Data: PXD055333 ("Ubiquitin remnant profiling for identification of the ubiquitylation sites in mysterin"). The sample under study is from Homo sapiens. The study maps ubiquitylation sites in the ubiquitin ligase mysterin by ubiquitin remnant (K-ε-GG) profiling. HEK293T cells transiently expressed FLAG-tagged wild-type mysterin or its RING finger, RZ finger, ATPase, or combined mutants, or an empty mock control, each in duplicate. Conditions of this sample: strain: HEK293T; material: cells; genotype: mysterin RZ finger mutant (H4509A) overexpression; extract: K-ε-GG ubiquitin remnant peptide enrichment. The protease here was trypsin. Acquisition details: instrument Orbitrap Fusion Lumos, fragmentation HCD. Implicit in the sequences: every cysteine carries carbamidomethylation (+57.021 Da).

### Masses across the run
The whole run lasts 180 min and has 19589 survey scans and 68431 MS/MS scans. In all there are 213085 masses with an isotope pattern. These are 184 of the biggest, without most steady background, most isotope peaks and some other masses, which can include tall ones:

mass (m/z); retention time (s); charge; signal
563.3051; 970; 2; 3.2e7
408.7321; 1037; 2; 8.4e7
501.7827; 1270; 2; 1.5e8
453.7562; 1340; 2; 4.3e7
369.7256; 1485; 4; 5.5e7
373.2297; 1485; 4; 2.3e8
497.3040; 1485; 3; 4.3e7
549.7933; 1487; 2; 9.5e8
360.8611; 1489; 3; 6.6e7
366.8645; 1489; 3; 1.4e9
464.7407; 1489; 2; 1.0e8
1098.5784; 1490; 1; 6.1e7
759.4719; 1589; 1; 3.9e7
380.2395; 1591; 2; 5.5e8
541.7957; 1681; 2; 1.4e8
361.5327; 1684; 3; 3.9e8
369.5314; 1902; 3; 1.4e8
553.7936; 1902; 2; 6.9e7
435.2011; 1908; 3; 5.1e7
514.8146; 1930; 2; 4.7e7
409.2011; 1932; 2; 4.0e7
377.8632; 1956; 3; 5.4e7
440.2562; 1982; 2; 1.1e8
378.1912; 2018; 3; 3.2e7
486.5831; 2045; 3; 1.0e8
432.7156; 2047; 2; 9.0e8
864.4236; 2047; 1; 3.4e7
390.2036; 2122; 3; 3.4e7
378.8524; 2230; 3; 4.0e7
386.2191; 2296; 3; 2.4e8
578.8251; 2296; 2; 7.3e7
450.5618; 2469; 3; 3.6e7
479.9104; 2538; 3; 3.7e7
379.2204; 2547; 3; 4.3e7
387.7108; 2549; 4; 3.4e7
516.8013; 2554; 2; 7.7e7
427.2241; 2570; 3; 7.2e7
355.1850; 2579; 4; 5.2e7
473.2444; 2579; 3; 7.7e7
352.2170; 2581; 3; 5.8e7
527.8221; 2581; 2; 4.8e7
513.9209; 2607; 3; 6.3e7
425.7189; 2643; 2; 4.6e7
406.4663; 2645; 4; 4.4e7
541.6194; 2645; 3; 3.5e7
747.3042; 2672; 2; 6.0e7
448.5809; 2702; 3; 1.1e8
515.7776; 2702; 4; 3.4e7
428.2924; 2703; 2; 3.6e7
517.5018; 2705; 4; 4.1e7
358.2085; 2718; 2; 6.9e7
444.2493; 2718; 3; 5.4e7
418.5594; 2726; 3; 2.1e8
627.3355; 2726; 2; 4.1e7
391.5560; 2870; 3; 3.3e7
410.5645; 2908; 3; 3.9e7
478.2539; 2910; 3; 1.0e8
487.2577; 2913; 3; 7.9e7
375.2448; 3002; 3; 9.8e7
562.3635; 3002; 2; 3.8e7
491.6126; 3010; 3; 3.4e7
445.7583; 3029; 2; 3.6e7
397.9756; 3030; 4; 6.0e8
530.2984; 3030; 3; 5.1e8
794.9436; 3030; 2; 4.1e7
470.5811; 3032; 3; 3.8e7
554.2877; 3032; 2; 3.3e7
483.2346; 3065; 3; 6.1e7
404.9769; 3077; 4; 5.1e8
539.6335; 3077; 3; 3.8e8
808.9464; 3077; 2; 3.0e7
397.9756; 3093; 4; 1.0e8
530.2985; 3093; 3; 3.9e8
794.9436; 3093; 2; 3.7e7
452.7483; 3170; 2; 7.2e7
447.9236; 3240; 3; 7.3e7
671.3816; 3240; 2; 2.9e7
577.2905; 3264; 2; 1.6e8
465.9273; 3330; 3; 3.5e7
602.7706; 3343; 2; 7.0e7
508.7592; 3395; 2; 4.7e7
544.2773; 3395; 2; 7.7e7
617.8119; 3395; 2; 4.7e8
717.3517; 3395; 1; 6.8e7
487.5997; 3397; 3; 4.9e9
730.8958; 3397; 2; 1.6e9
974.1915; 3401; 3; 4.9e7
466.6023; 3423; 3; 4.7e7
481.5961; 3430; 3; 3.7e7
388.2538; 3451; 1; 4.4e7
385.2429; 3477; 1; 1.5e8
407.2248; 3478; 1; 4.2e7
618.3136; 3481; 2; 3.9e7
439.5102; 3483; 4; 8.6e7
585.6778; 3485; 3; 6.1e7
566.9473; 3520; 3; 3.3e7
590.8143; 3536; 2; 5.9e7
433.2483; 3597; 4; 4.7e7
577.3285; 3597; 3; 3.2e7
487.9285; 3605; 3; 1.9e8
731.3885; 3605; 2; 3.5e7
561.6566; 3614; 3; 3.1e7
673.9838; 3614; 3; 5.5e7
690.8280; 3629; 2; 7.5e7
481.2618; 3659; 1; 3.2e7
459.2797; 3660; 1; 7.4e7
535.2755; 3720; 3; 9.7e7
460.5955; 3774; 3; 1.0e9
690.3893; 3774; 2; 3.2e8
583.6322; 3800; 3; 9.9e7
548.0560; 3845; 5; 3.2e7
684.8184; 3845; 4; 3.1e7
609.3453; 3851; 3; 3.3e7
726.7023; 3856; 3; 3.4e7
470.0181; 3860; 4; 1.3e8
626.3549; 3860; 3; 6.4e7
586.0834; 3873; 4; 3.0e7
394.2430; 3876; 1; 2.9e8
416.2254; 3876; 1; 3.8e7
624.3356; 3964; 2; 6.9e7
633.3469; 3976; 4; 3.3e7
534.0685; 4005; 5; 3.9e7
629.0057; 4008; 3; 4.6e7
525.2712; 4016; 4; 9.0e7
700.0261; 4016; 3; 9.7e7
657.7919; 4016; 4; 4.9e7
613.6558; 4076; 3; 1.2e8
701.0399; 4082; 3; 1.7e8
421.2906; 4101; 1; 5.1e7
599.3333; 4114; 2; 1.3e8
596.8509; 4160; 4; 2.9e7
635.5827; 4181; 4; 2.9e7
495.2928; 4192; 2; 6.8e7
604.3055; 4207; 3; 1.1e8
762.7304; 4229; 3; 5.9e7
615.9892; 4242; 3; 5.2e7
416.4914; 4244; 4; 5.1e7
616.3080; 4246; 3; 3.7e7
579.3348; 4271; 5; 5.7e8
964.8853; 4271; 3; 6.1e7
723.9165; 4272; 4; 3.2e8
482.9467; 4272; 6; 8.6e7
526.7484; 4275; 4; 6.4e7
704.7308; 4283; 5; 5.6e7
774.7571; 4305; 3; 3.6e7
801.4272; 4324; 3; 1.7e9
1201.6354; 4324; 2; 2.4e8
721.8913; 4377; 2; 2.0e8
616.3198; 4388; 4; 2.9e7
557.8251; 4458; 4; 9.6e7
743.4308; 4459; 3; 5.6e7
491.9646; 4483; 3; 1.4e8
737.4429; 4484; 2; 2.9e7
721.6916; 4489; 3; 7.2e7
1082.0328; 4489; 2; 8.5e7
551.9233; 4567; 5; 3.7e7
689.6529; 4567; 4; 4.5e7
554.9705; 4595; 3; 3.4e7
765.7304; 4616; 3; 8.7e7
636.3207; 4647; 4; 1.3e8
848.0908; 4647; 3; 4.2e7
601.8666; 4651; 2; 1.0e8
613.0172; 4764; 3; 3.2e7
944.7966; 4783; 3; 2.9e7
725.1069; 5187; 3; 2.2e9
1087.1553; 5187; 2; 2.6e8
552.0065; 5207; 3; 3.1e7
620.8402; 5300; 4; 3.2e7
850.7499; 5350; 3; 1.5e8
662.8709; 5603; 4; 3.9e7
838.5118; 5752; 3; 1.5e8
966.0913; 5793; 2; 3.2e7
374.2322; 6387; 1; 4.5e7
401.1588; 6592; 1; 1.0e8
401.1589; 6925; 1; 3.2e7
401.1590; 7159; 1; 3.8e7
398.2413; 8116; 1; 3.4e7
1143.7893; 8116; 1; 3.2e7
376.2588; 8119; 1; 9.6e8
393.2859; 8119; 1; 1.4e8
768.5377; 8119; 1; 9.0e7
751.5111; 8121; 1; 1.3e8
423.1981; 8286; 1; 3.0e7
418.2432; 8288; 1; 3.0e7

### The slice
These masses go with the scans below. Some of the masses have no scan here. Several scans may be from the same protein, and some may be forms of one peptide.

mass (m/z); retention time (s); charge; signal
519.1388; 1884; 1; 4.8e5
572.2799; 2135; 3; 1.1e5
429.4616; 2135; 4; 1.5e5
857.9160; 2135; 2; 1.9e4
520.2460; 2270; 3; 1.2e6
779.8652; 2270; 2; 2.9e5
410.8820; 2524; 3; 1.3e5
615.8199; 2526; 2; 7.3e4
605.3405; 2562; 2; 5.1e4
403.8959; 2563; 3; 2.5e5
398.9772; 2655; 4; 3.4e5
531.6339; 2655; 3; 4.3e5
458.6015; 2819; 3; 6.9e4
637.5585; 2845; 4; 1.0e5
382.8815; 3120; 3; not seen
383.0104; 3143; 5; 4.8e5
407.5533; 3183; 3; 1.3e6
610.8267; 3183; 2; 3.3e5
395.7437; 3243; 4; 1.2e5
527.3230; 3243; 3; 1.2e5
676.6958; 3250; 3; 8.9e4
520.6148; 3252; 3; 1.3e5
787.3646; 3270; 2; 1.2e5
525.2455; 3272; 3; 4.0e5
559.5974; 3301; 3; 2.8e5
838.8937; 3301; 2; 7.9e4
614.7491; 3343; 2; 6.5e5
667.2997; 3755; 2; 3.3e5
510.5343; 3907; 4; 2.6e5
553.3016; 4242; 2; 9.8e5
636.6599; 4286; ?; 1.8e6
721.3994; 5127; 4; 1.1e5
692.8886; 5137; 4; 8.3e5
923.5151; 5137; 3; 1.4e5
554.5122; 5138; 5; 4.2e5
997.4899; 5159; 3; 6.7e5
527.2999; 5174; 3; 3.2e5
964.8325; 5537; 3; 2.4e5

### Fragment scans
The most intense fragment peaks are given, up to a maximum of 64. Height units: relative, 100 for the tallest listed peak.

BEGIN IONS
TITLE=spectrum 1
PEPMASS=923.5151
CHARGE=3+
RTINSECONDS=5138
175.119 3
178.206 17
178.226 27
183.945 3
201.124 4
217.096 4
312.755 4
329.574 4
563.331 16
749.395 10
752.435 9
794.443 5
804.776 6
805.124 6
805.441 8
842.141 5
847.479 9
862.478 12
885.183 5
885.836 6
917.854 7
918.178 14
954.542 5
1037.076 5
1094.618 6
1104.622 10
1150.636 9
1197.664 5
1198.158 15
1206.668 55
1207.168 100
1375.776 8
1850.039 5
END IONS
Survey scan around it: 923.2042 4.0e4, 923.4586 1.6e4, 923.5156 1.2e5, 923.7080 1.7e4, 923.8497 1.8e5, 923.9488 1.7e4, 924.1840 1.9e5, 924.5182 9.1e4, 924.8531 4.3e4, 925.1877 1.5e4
Labelled peaks: 175.119 is y1 +R | 563.331 is y5 | 749.395 is y7 +AD | 862.478 is y8 +L | 1104.622 is y9 +K[GG] | 1375.776 is y12 +GTI | 752.435 is y13(2+) +K | 1206.668 is y21(2+) | 804.776 is y21(3+) | 847.479 is y22(3+) +K | 1150.636 is b10 | 1197.664 is y21-18(2+) | 1198.158 is y21-17(2+) | 201.124 is a2 | 1207.168 is y21(2+) 13C
Likeliest peptide: DLKPQNLLIDDKGTIK[GG]LADFGLAR [good, 90%]

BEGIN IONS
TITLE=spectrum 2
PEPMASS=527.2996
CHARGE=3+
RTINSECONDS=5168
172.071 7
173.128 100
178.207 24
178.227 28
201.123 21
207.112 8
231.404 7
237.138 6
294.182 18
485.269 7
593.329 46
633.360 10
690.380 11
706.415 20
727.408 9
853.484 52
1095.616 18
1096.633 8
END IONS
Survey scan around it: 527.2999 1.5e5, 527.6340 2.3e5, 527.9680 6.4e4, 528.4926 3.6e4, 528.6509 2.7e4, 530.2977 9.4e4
Labelled peaks: 294.182 is y2 +FK | 593.329 is y5 +GEL | 706.415 is y6 +I | 853.484 is y7 +F | 1095.616 is y8 +K[GG] | 690.380 is y11(2+) +GNI | 201.123 is b2 +SL | 485.269 is b5 +GNI | 727.408 is b6 +K[GG] | 173.128 is a2 | 172.071 is internal GN
Likeliest peptide: SLGNIK[GG]FIGELFK [good, 85%]; alternatively SIGNIK[GG]FIGELFK [speculative, 10%]
The I/L forms fit the peaks equally well.

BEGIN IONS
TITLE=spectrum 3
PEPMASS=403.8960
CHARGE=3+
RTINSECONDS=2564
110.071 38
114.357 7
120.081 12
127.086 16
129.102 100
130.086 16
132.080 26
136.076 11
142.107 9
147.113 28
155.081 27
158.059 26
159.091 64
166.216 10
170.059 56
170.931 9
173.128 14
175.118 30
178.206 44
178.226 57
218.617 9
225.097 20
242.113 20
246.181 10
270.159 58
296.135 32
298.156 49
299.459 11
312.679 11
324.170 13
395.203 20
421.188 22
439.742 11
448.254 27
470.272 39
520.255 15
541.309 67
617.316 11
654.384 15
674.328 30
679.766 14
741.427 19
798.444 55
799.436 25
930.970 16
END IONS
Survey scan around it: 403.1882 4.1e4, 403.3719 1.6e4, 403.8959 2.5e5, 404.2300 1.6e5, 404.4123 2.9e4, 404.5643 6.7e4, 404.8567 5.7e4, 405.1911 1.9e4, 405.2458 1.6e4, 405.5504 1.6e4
Labelled peaks: 147.113 is y1 +K | 246.181 is y2 +V | 470.272 is y4 +SH | 541.309 is y5 +A | 654.384 is y6 +L | 741.427 is y7 +S | 798.444 is y8 +G | 448.254 is y9(2+) +P | 129.102 is y1-18 | 130.086 is y1-17 | 439.742 is y9-17(2+) | 298.156 is b2-17 | 395.203 is b3-17 | 242.113 is internal PGS | 296.135 is internal ASH | 110.071 is Imm-H | 159.091 is Imm-W
Likeliest peptide: WKPGSLASHVK [firm, 99%]

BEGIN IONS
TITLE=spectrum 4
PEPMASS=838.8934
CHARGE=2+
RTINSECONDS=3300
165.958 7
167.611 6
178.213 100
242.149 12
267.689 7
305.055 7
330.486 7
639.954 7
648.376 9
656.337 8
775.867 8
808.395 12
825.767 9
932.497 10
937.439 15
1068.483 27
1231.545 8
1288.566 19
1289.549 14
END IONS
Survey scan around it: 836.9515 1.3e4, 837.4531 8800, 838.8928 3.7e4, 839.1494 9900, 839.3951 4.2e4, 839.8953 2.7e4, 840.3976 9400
Labelled peaks: 808.395 is y6 | 937.439 is y7 +E | 1068.483 is y8 +M | 1231.545 is y9 +Y | 1288.566 is y10 +G | 242.149 is b3 +IGA
Likeliest peptide: IGAFGYMECSAK[GG]TK [good, 95%]; alternatively IGAFGYMECSAKTK[GG] [speculative, 5%]
Positional isomers that this scan does not fully resolve.

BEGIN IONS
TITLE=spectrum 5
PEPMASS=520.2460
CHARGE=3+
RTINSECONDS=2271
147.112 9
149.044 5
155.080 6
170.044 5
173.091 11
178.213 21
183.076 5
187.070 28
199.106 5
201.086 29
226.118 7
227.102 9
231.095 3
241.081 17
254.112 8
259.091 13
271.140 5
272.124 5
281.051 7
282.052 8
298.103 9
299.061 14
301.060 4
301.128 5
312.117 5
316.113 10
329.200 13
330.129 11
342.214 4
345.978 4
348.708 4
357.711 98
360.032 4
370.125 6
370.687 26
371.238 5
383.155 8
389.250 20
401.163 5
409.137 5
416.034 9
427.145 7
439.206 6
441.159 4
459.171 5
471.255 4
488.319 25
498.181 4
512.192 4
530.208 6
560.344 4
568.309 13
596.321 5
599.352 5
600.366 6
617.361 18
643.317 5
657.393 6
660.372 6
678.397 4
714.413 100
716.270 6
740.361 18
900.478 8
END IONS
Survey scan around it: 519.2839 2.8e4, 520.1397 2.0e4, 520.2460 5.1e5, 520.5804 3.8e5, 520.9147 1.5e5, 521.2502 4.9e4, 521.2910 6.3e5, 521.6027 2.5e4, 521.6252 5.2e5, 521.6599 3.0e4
Labelled peaks: 147.112 is y1 +K | 389.250 is y2 +K[GG] | 488.319 is y3 +V | 617.361 is y4 +E | 714.413 is y5 +P | 357.711 is y5(2+) | 900.478 is y7 +GE | 201.086 is b2 +EA | 272.124 is b3 +A | 401.163 is b4 +E | 530.208 is b5 +E | 716.270 is b7 +EG | 371.238 is y2-18 | 599.352 is y4-18 | 348.708 is y5-18(2+) | 183.076 is b2-18 | 254.112 is b3-18 | 383.155 is b4-18 | 512.192 is b5-18 | 173.091 is a2 | 187.070 is internal EG | 199.106 is internal EP-28 | 227.102 is internal EP | 231.095 is internal EE-28 | 241.081 is internal EE-18 | 259.091 is internal EE | 298.103 is internal EEG-18 | 312.117 is internal AEE-18 | 316.113 is internal EEG | 330.129 is internal AEE | 342.214 is internal VK[GG] | 459.171 is internal AEEE | 471.255 is internal EVK[GG] | 568.309 is internal PEVK[GG]
Likeliest peptide: EAAEEEGEPEVK[GG]K [firm, 98%]

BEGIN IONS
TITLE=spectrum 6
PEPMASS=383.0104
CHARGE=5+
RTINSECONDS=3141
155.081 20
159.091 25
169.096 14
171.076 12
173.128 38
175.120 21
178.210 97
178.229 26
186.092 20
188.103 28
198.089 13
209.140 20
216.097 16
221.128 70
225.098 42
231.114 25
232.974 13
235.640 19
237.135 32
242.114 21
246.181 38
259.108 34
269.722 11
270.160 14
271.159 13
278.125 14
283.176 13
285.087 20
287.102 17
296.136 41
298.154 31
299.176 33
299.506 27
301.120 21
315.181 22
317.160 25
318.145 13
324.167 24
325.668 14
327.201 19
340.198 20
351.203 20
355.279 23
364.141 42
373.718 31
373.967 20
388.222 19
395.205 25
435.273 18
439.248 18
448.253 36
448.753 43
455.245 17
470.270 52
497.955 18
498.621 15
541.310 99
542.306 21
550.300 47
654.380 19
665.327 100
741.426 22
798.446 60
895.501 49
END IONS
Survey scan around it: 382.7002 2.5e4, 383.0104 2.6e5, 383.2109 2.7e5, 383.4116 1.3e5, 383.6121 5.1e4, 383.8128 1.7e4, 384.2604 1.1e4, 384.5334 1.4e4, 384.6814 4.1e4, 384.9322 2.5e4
Against scan 3, this peptide measures about 701.35 Da heavier. Recurring here: scan 3's y2, y4, y5, y7, y8 and y9(2+).
Labelled peaks: 246.181 is y2 +VK | 470.270 is y4 +SH | 235.640 is y4(2+) | 541.310 is y5 +A | 271.159 is y5(2+) | 741.426 is y7 +SL | 798.446 is y8 +G | 895.501 is y9 +P | 448.253 is y9(2+) | 216.097 is b2 +NT | 439.248 is y9-18(2+) | 198.089 is b2-18 | 188.103 is a2 | 242.114 is internal PGS | 278.125 is internal ASH-18 | 296.136 is internal ASH | 324.167 is internal SHV | 395.205 is internal ASHV | 159.091 is Imm-W
Likeliest peptide: NTFPKWK[GG]PGSLASHVK [tentative, 55%]; alternatively NTFPK[GG]WKPGSLASHVK [speculative, 35%]
Positional isomers that this scan does not fully resolve.

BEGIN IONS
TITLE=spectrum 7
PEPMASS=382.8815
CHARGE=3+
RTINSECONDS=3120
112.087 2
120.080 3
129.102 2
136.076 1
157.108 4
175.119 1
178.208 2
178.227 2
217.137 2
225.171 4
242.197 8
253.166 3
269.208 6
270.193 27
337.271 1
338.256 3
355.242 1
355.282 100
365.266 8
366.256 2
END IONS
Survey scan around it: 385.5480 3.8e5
Labelled peaks: 175.119 is y1 +R | 157.108 is y1-18 | 217.137 is a2 | 112.087 is Imm-R-17
Likeliest peptide: MLVDLAK[GG]SR [tentative, 60%]

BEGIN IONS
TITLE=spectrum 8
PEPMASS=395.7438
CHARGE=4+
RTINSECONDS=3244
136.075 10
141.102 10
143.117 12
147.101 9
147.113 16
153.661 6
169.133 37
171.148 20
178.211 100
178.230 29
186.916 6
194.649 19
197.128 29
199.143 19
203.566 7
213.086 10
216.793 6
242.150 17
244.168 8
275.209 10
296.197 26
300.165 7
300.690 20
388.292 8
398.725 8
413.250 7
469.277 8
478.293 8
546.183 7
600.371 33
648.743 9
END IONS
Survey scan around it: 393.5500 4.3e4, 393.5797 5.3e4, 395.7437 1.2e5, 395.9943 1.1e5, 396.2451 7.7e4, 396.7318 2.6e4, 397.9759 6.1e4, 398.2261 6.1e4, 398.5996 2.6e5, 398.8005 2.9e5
Labelled peaks: 147.113 is y1 +K | 275.209 is y2 +K | 388.292 is y3 +L | 194.649 is y3(2+) | 600.371 is y5 +PD | 300.690 is y5(2+) | 242.150 is b2 +LQ | 469.277 is b4 +QV | 413.250 is internal K[GG]GL
Likeliest peptide: LQQVVK[GG]GLPDLKK [firm, 99%]

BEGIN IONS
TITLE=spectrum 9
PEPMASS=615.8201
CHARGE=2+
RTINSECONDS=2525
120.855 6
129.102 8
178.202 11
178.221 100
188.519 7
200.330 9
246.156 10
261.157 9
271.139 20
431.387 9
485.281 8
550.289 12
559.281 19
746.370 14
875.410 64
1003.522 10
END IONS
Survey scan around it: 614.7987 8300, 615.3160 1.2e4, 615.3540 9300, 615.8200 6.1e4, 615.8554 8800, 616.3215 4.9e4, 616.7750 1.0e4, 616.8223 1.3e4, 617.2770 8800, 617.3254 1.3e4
Labelled peaks: 246.156 is y2 +AR | 746.370 is y6 | 875.410 is y7 +E | 559.281 is y8(2+) +K[GG] | 485.281 is b3 +LK[GG]E
Likeliest peptide: LK[GG]EELEEAR [good, 90%]

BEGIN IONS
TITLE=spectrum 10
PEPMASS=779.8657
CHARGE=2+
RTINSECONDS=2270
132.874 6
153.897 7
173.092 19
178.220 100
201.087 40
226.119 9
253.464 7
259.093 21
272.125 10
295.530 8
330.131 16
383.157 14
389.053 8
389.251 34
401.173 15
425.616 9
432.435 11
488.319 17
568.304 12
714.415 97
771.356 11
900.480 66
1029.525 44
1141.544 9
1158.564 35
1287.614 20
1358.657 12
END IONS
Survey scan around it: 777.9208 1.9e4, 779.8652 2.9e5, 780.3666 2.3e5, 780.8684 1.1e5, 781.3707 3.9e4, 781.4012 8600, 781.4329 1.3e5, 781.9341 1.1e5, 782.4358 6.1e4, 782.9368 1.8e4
Same neutral mass as scan 5, in a different charge state and at about the same time. Shared peaks include that scan's b2, b3, y2, y3, y5 and y7.
Labelled peaks: 389.251 is y2 +K[GG]K | 488.319 is y3 +V | 714.415 is y5 +PE | 900.480 is y7 +GE | 1029.525 is y8 +E | 1158.564 is y9 +E | 1287.614 is y10 +E | 1358.657 is y11 +A | 201.087 is b2 +EA | 272.125 is b3 +A | 1141.544 is y9-17 | 383.157 is b4-18 | 173.092 is a2 | 771.356 is prec-17(2+) | 259.093 is internal EE | 330.131 is internal AEE
Likeliest peptide: EAAEEEGEPEVK[GG]K [good, 95%]

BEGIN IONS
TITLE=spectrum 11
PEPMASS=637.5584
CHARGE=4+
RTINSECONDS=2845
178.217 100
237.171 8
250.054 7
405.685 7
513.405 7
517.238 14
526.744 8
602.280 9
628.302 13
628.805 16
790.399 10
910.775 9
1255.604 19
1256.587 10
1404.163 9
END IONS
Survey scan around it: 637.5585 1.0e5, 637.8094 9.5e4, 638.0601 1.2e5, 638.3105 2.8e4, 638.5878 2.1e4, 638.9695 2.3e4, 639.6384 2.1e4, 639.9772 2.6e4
Labelled peaks: 602.280 is y4 | 1255.604 is y9 | 628.302 is y9(2+) | 790.399 is b7-18 | 517.238 is b9-18(2+) | 628.805 is y9(2+) 13C
Likeliest peptide: EDKIHNAENIQPGEQK[GG]YEYK [tentative, 60%]

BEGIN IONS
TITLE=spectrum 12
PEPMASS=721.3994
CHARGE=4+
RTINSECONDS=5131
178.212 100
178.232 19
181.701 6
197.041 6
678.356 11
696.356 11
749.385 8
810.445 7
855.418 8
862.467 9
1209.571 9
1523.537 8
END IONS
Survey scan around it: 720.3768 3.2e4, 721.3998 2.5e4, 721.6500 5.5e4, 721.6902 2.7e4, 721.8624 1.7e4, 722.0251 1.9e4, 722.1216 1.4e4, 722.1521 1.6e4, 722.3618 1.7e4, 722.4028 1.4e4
Labelled peaks: 678.356 is y6 | 749.385 is y7 +A | 862.467 is y8 +L | 810.445 is y20(3+) | 696.356 is b6
Likeliest peptide: DLKPQNLLIDDK[GG]GTIK[GG]LADFGLAR [speculative, 15%]; alternatively DLK[GG]PQNLLIDDK[GG]GTIKLADFGLAR [speculative, 10%]; alternatively DLK[GG]PQNLLIDDKGTIK[GG]LADFGLAR [speculative, 10%]
Positional isomers that this scan does not fully resolve.

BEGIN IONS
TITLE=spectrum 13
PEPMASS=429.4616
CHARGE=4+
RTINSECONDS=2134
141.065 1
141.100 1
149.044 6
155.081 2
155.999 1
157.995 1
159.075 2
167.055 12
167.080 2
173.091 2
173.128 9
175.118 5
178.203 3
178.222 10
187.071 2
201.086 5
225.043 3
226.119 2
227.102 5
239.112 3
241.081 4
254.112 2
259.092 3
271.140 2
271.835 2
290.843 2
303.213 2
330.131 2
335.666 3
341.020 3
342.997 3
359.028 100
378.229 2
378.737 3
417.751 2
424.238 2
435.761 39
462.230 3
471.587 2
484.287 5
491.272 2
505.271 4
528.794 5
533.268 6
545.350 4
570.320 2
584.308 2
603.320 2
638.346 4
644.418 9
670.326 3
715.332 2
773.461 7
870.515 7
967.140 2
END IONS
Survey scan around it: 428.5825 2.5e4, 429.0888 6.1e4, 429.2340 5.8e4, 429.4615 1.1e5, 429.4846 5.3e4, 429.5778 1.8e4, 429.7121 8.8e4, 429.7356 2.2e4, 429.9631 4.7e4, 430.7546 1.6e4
Relative to scan 10, this peptide measures about 156.10 Da heavier. Shared peaks include scan 10's b2. Shifted by that mass: that scan's y2 to 545.350 (y3 here), y3 to 644.418 (y4 here), y5 to 870.515 (y6 here).
Labelled peaks: 175.118 is y1 +R | 303.213 is y2 +K | 545.350 is y3 +K[GG] | 644.418 is y4 +V | 773.461 is y5 +E | 870.515 is y6 +P | 435.761 is y6(2+) | 290.843 is y6(3+) | 528.794 is y8(2+) +GE | 201.086 is b2 +EA | 378.229 is y5-18(2+) | 491.272 is y7-18(2+) | 584.308 is y9-18(2+) | 254.112 is b3-18 | 173.091 is a2 | 330.131 is internal AEE
Likeliest peptide: EAAEEEGEPEVK[GG]KR [good, 95%]; alternatively EAAEEEGEPEVKK[GG]R [speculative, 5%]
Positional isomers that this scan does not fully resolve.

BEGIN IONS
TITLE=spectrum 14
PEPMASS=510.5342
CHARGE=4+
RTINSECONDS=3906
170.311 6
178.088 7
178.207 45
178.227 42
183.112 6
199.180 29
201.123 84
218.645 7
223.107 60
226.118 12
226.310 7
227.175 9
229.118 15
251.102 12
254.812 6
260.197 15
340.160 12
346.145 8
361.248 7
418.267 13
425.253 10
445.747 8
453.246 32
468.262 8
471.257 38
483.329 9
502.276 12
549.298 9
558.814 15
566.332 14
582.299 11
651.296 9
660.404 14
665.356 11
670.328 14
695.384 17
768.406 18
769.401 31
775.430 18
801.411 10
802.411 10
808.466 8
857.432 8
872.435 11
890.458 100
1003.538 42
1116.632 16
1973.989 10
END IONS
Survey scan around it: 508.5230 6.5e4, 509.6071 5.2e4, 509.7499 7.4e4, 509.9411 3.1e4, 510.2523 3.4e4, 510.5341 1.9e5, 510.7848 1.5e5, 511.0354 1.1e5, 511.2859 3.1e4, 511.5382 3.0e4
Labelled peaks: 260.197 is y2 +IK | 361.248 is y3 +T | 418.267 is y4 +G | 660.404 is y5 +K[GG] | 775.430 is y6 +D | 890.458 is y7 +D | 1003.538 is y8 +I | 502.276 is y8(2+) | 1116.632 is y9 +L | 558.814 is y9(2+) | 229.118 is b2 +DL | 471.257 is b3 +K[GG] | 872.435 is y7-18 | 453.246 is b3-18 | 566.332 is b9-18(2+) | 201.123 is a2 | 199.180 is internal LL-28 | 226.118 is internal PQ | 227.175 is internal LL | 340.160 is internal PQN | 582.299 is internal K[GG]PQN
Likeliest peptide: DLK[GG]PQNLLIDDK[GG]GTIK [good, 90%]

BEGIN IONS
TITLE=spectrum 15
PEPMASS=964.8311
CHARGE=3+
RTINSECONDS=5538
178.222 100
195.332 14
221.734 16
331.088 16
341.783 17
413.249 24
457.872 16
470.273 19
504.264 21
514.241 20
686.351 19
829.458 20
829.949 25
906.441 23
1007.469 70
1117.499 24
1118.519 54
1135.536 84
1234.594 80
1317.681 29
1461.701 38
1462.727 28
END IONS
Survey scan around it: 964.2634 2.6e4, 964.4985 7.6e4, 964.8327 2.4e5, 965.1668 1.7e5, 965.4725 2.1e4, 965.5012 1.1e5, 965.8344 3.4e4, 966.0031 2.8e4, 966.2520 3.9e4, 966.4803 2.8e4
Labelled peaks: 1317.681 is y12 | 829.949 is y14(2+) +K[GG]V | 906.441 is b8 | 1007.469 is b9 +T | 1135.536 is b11 +GA | 1234.594 is b12 +V | 1117.499 is b11-18 | 1118.519 is b11-17 | 413.249 is internal AVK[GG] | 470.273 is internal K[GG]VQ
Likeliest peptide: MHSQTHLATGAVK[GG]VQSQAPLATCLTK [tentative, 45%]; alternatively MHSQTHLATGAVKVQSQAPLATCLTK[GG] [speculative, 10%]
Positional isomers that this scan does not fully resolve.

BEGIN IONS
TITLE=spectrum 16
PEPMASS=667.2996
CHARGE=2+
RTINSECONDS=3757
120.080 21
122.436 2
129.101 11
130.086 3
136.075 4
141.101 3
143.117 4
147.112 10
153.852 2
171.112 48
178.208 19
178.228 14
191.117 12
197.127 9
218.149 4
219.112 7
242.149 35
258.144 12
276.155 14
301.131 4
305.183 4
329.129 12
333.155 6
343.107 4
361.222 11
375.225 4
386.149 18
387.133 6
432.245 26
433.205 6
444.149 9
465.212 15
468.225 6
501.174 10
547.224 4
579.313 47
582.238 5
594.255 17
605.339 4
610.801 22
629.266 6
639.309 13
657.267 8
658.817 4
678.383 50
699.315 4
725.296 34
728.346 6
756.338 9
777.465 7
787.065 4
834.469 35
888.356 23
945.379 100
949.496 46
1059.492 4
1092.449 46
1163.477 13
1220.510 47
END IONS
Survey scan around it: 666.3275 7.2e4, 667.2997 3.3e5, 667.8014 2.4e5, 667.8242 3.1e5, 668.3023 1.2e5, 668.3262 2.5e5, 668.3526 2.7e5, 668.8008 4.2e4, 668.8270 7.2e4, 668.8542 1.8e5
Relative to scan 4, this peptide measures about 343.19 Da lighter. The peaks in common include that scan's b3. Moved by the same mass: scan 4's y6 to 465.212 (y4 here), y7 to 594.255 (y5 here), y8 to 725.296 (y6 here), y9 to 888.356 (y7 here), y10 to 945.379 (y8 here).
Labelled peaks: 147.112 is y1 +K | 218.149 is y2 +A | 305.183 is y3 +S | 465.212 is y4 +C | 594.255 is y5 +E | 725.296 is y6 +M | 888.356 is y7 +Y | 945.379 is y8 +G | 1092.449 is y9 +F | 1163.477 is y10 +A | 582.238 is y10(2+) | 1220.510 is y11 +G | 171.112 is b2 +IG | 242.149 is b3 +A | 129.101 is y1-18 | 130.086 is y1-17 | 143.117 is a2 | 191.117 is internal AF-28 | 219.112 is internal AF | 333.155 is internal GAFG | 120.080 is Imm-F | 136.075 is Imm-Y
Likeliest peptide: IGAFGYMECSAK [firm, 99%]

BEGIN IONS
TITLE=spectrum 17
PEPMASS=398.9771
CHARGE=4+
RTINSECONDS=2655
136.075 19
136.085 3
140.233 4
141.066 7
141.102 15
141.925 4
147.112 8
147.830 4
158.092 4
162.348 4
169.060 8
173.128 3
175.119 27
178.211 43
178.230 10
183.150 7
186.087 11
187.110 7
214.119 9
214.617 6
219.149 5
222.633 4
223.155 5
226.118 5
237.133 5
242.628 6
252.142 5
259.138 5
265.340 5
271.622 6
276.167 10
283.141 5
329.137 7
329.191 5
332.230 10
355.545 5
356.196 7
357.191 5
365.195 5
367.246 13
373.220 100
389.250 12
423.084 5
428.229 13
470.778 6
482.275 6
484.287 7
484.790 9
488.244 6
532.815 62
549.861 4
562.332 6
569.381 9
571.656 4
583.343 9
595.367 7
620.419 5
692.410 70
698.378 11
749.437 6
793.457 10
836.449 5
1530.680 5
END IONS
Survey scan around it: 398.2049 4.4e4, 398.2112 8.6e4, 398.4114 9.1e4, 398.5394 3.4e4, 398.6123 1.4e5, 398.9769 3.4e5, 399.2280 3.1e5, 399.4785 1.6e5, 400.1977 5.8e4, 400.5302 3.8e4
Labelled peaks: 175.119 is y1 +R | 276.167 is y2 +T | 373.220 is y3 +P | 187.110 is y3(2+) | 488.244 is y4 +D | 698.378 is y6 +PL | 484.287 is y8(2+) +LR | 532.815 is y9(2+) +P | 355.545 is y9(3+) | 583.343 is y10(2+) +T | 186.087 is b2 +AN | 428.229 is b3 +K[GG] | 214.617 is b3(2+) | 259.138 is y2-17 | 356.196 is y3-17 | 169.060 is b2-17 | 158.092 is a2 | 329.191 is internal NK[GG]-28 | 357.191 is internal NK[GG] | 367.246 is internal PLR | 482.275 is internal RPLD | 692.410 is internal PLRPLD
Likeliest peptide: ANK[GG]TPLRPLDPTR [firm, 99%]

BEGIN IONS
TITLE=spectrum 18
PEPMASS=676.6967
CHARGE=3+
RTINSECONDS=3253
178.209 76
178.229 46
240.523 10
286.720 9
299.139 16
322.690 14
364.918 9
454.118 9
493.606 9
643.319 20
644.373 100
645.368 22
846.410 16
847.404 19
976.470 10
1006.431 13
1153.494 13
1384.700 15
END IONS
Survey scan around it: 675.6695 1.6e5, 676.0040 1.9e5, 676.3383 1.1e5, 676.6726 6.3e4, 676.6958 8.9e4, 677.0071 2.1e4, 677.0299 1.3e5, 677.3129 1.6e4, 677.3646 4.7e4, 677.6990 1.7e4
Labelled peaks: 644.373 is y6 | 322.690 is y6(2+) | 643.319 is b10(2+) | 1384.700 is b11 +V
Likeliest peptide: K[GG]IRLESEEEGVPSTAIR [tentative, 60%]

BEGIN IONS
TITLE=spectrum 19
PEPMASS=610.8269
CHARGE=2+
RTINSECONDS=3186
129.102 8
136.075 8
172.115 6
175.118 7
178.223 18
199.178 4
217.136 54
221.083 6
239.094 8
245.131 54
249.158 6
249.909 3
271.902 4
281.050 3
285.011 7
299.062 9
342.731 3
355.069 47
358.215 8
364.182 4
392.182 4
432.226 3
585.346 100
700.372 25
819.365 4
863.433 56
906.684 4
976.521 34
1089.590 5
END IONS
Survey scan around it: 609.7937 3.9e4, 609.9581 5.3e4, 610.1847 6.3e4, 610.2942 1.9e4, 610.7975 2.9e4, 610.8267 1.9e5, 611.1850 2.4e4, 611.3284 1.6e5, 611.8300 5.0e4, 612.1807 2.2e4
Labelled peaks: 175.118 is y1 +R | 585.346 is y4 +PAK[GG] | 700.372 is y5 +D | 863.433 is y6 +Y | 432.226 is y6(2+) | 976.521 is y7 +I | 1089.590 is y8 +L | 245.131 is b2 +ML | 358.215 is b3 +I | 217.136 is a2 | 392.182 is internal IYD | 136.075 is Imm-Y
Likeliest peptide: MLIYDPAK[GG]R [firm, 99%]

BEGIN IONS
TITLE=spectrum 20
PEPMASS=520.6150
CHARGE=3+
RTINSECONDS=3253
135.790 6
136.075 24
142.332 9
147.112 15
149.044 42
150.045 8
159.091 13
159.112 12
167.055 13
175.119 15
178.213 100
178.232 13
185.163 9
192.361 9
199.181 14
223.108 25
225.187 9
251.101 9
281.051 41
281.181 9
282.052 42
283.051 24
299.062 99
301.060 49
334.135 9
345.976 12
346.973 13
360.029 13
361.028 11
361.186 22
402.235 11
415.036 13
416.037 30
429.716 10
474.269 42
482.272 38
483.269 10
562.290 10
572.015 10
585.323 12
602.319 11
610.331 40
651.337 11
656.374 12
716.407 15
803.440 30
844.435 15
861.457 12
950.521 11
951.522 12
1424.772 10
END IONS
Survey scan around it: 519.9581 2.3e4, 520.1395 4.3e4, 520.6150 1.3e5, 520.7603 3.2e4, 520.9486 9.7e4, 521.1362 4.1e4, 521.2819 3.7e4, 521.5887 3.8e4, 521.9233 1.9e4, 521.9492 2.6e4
Labelled peaks: 175.119 is y1 +R | 361.186 is y3 +AD | 474.269 is y4 +L | 716.407 is y5 +K[GG] | 803.440 is y6 +S | 950.521 is y7 +F | 482.272 is b4 | 610.331 is b5 +Q | 844.435 is b7 +FS | 951.522 is y7 13C
Likeliest peptide: RLPDQFSK[GG]LADR [firm, 99%]

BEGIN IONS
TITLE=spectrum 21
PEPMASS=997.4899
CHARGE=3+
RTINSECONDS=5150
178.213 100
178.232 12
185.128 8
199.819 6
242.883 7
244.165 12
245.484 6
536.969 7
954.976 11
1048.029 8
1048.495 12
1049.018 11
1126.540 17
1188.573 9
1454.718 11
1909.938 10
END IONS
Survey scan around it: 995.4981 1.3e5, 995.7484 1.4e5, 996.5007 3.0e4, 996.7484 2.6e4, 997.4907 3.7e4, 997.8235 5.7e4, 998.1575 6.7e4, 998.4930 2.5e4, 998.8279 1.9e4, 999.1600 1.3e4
Labelled peaks: 244.165 is y2 +PK | 1126.540 is y8 | 1454.718 is y11 +SLQ | 954.976 is y15(2+) | 1048.029 is y16(2+) +W | 185.128 is b2 +AL
Likeliest peptide: ALGTPNNEVWPEVESLQDYK[GG]NTFPK [good, 90%]

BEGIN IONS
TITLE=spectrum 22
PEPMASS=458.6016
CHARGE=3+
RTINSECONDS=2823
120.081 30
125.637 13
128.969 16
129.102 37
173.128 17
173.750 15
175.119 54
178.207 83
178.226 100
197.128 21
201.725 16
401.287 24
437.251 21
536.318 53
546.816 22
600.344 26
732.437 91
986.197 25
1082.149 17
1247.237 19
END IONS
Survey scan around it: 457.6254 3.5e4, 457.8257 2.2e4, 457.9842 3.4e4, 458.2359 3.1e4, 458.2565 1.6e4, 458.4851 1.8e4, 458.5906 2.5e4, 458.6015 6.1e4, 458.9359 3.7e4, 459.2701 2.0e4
Labelled peaks: 175.119 is y1 +R | 437.251 is y3 +VY | 536.318 is y4 +V | 732.437 is y6 +PV | 600.344 is b10(2+)
Likeliest peptide: IGQTK[GG]PVVVYR [good, 90%]

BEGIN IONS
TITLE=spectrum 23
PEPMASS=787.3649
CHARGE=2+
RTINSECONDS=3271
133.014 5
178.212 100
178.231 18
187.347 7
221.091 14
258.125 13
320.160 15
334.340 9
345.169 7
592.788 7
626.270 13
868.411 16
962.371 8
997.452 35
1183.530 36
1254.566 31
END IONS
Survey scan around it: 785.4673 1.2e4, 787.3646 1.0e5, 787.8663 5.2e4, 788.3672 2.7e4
Labelled peaks: 626.270 is y4 | 868.411 is y5 +K[GG] | 997.452 is y6 +E | 1183.530 is y7 +W | 1254.566 is y8 +A | 221.091 is b2 +YG | 320.160 is b3 +V | 258.125 is internal AW
Likeliest peptide: YGVAWEK[GG]YCQR [firm, 99%]

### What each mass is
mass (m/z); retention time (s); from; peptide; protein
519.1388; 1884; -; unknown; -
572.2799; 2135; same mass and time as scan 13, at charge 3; EAAEEEGEPEVK[GG]KR (site uncertain); TDP2
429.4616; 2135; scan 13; EAAEEEGEPEVK[GG]KR (site uncertain); TDP2
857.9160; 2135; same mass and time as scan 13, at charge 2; EAAEEEGEPEVK[GG]KR (site uncertain); TDP2
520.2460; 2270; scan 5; EAAEEEGEPEVK[GG]K; TDP2
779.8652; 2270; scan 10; EAAEEEGEPEVK[GG]K; TDP2
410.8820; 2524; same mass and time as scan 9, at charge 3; LK[GG]EELEEAR; EIF4G1
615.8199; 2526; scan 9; LK[GG]EELEEAR; EIF4G1
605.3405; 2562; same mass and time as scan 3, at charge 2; WKPGSLASHVK; CDK1
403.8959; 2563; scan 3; WKPGSLASHVK; CDK1
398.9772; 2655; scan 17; ANK[GG]TPLRPLDPTR; EIF4G1
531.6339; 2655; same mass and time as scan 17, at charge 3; ANK[GG]TPLRPLDPTR; EIF4G1
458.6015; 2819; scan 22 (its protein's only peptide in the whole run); IGQTK[GG]PVVVYR; HELLS (rests on one peptide)
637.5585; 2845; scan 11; EDKIHNAENIQPGEQK[GG]YEYK (uncertain); EIF4G1, if the peptide is right
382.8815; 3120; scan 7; MLVDLAK[GG]SR (uncertain); GPI, if the peptide is right
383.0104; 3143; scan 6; NTFPKWK[GG]PGSLASHVK (site uncertain); CDK1
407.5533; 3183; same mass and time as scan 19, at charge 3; MLIYDPAK[GG]R; CDK1
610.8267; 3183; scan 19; MLIYDPAK[GG]R; CDK1
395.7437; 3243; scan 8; LQQVVK[GG]GLPDLKK; AACS
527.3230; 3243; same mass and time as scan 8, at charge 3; LQQVVK[GG]GLPDLKK; AACS
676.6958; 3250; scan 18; K[GG]IRLESEEEGVPSTAIR (uncertain); CDK1, if the peptide is right
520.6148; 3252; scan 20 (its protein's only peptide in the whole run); RLPDQFSK[GG]LADR; RAPGEF6 (rests on one peptide)
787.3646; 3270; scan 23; YGVAWEK[GG]YCQR; LBR
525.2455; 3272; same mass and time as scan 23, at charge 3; YGVAWEK[GG]YCQR; LBR
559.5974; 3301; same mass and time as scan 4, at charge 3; IGAFGYMECSAK[GG]TK (site uncertain); RHOA
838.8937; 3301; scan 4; IGAFGYMECSAK[GG]TK (site uncertain); RHOA
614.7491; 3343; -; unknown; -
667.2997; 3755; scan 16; IGAFGYMECSAK; RHOA
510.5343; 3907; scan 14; DLK[GG]PQNLLIDDK[GG]GTIK; CDK1
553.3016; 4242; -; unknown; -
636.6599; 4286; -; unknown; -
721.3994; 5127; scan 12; DLKPQNLLIDDK[GG]GTIK[GG]LADFGLAR (only a guess); CDK1, if the peptide is right
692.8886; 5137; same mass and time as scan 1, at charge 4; DLKPQNLLIDDKGTIK[GG]LADFGLAR; CDK1
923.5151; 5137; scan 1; DLKPQNLLIDDKGTIK[GG]LADFGLAR; CDK1
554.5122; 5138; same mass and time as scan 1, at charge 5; DLKPQNLLIDDKGTIK[GG]LADFGLAR; CDK1
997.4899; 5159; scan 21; ALGTPNNEVWPEVESLQDYK[GG]NTFPK; CDK1
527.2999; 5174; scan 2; SLGNIK[GG]FIGELFK; EIF4G1 (or a close relative)
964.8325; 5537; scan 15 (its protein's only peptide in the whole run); MHSQTHLATGAVK[GG]VQSQAPLATCLTK (only a guess); IQCN, if the peptide is right (rests on one peptide)

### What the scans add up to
- Scans 1, 3, 6, 14, 19 and 21: 6 peptides of Cyclin-dependent kinase 1 (CDK1, P06493). These scans cover residues 128-151, 219-254 and 267-275 of its 297 residues. Scans 12 and 18 may belong here too.
- Scans 2, 9 and 17: 3 peptides of Eukaryotic translation initiation factor 4 gamma 1 (EIF4G1, Q04637). These scans cover residues 644-656, 880-888 and 895-907 of its 1599 residues. 1 of the peptides could also come from a close relative. Scan 11 may belong here too.
- Scans 4 and 16: 2 peptides of Transforming protein RhoA (RHOA, P61586). These scans cover residues 151-164 of its 193 residues.
- Scans 5, 10 and 13: 2 peptides of Tyrosyl-DNA phosphodiesterase 2 (TDP2, O95551). These scans cover residues 12-25 of its 362 residues.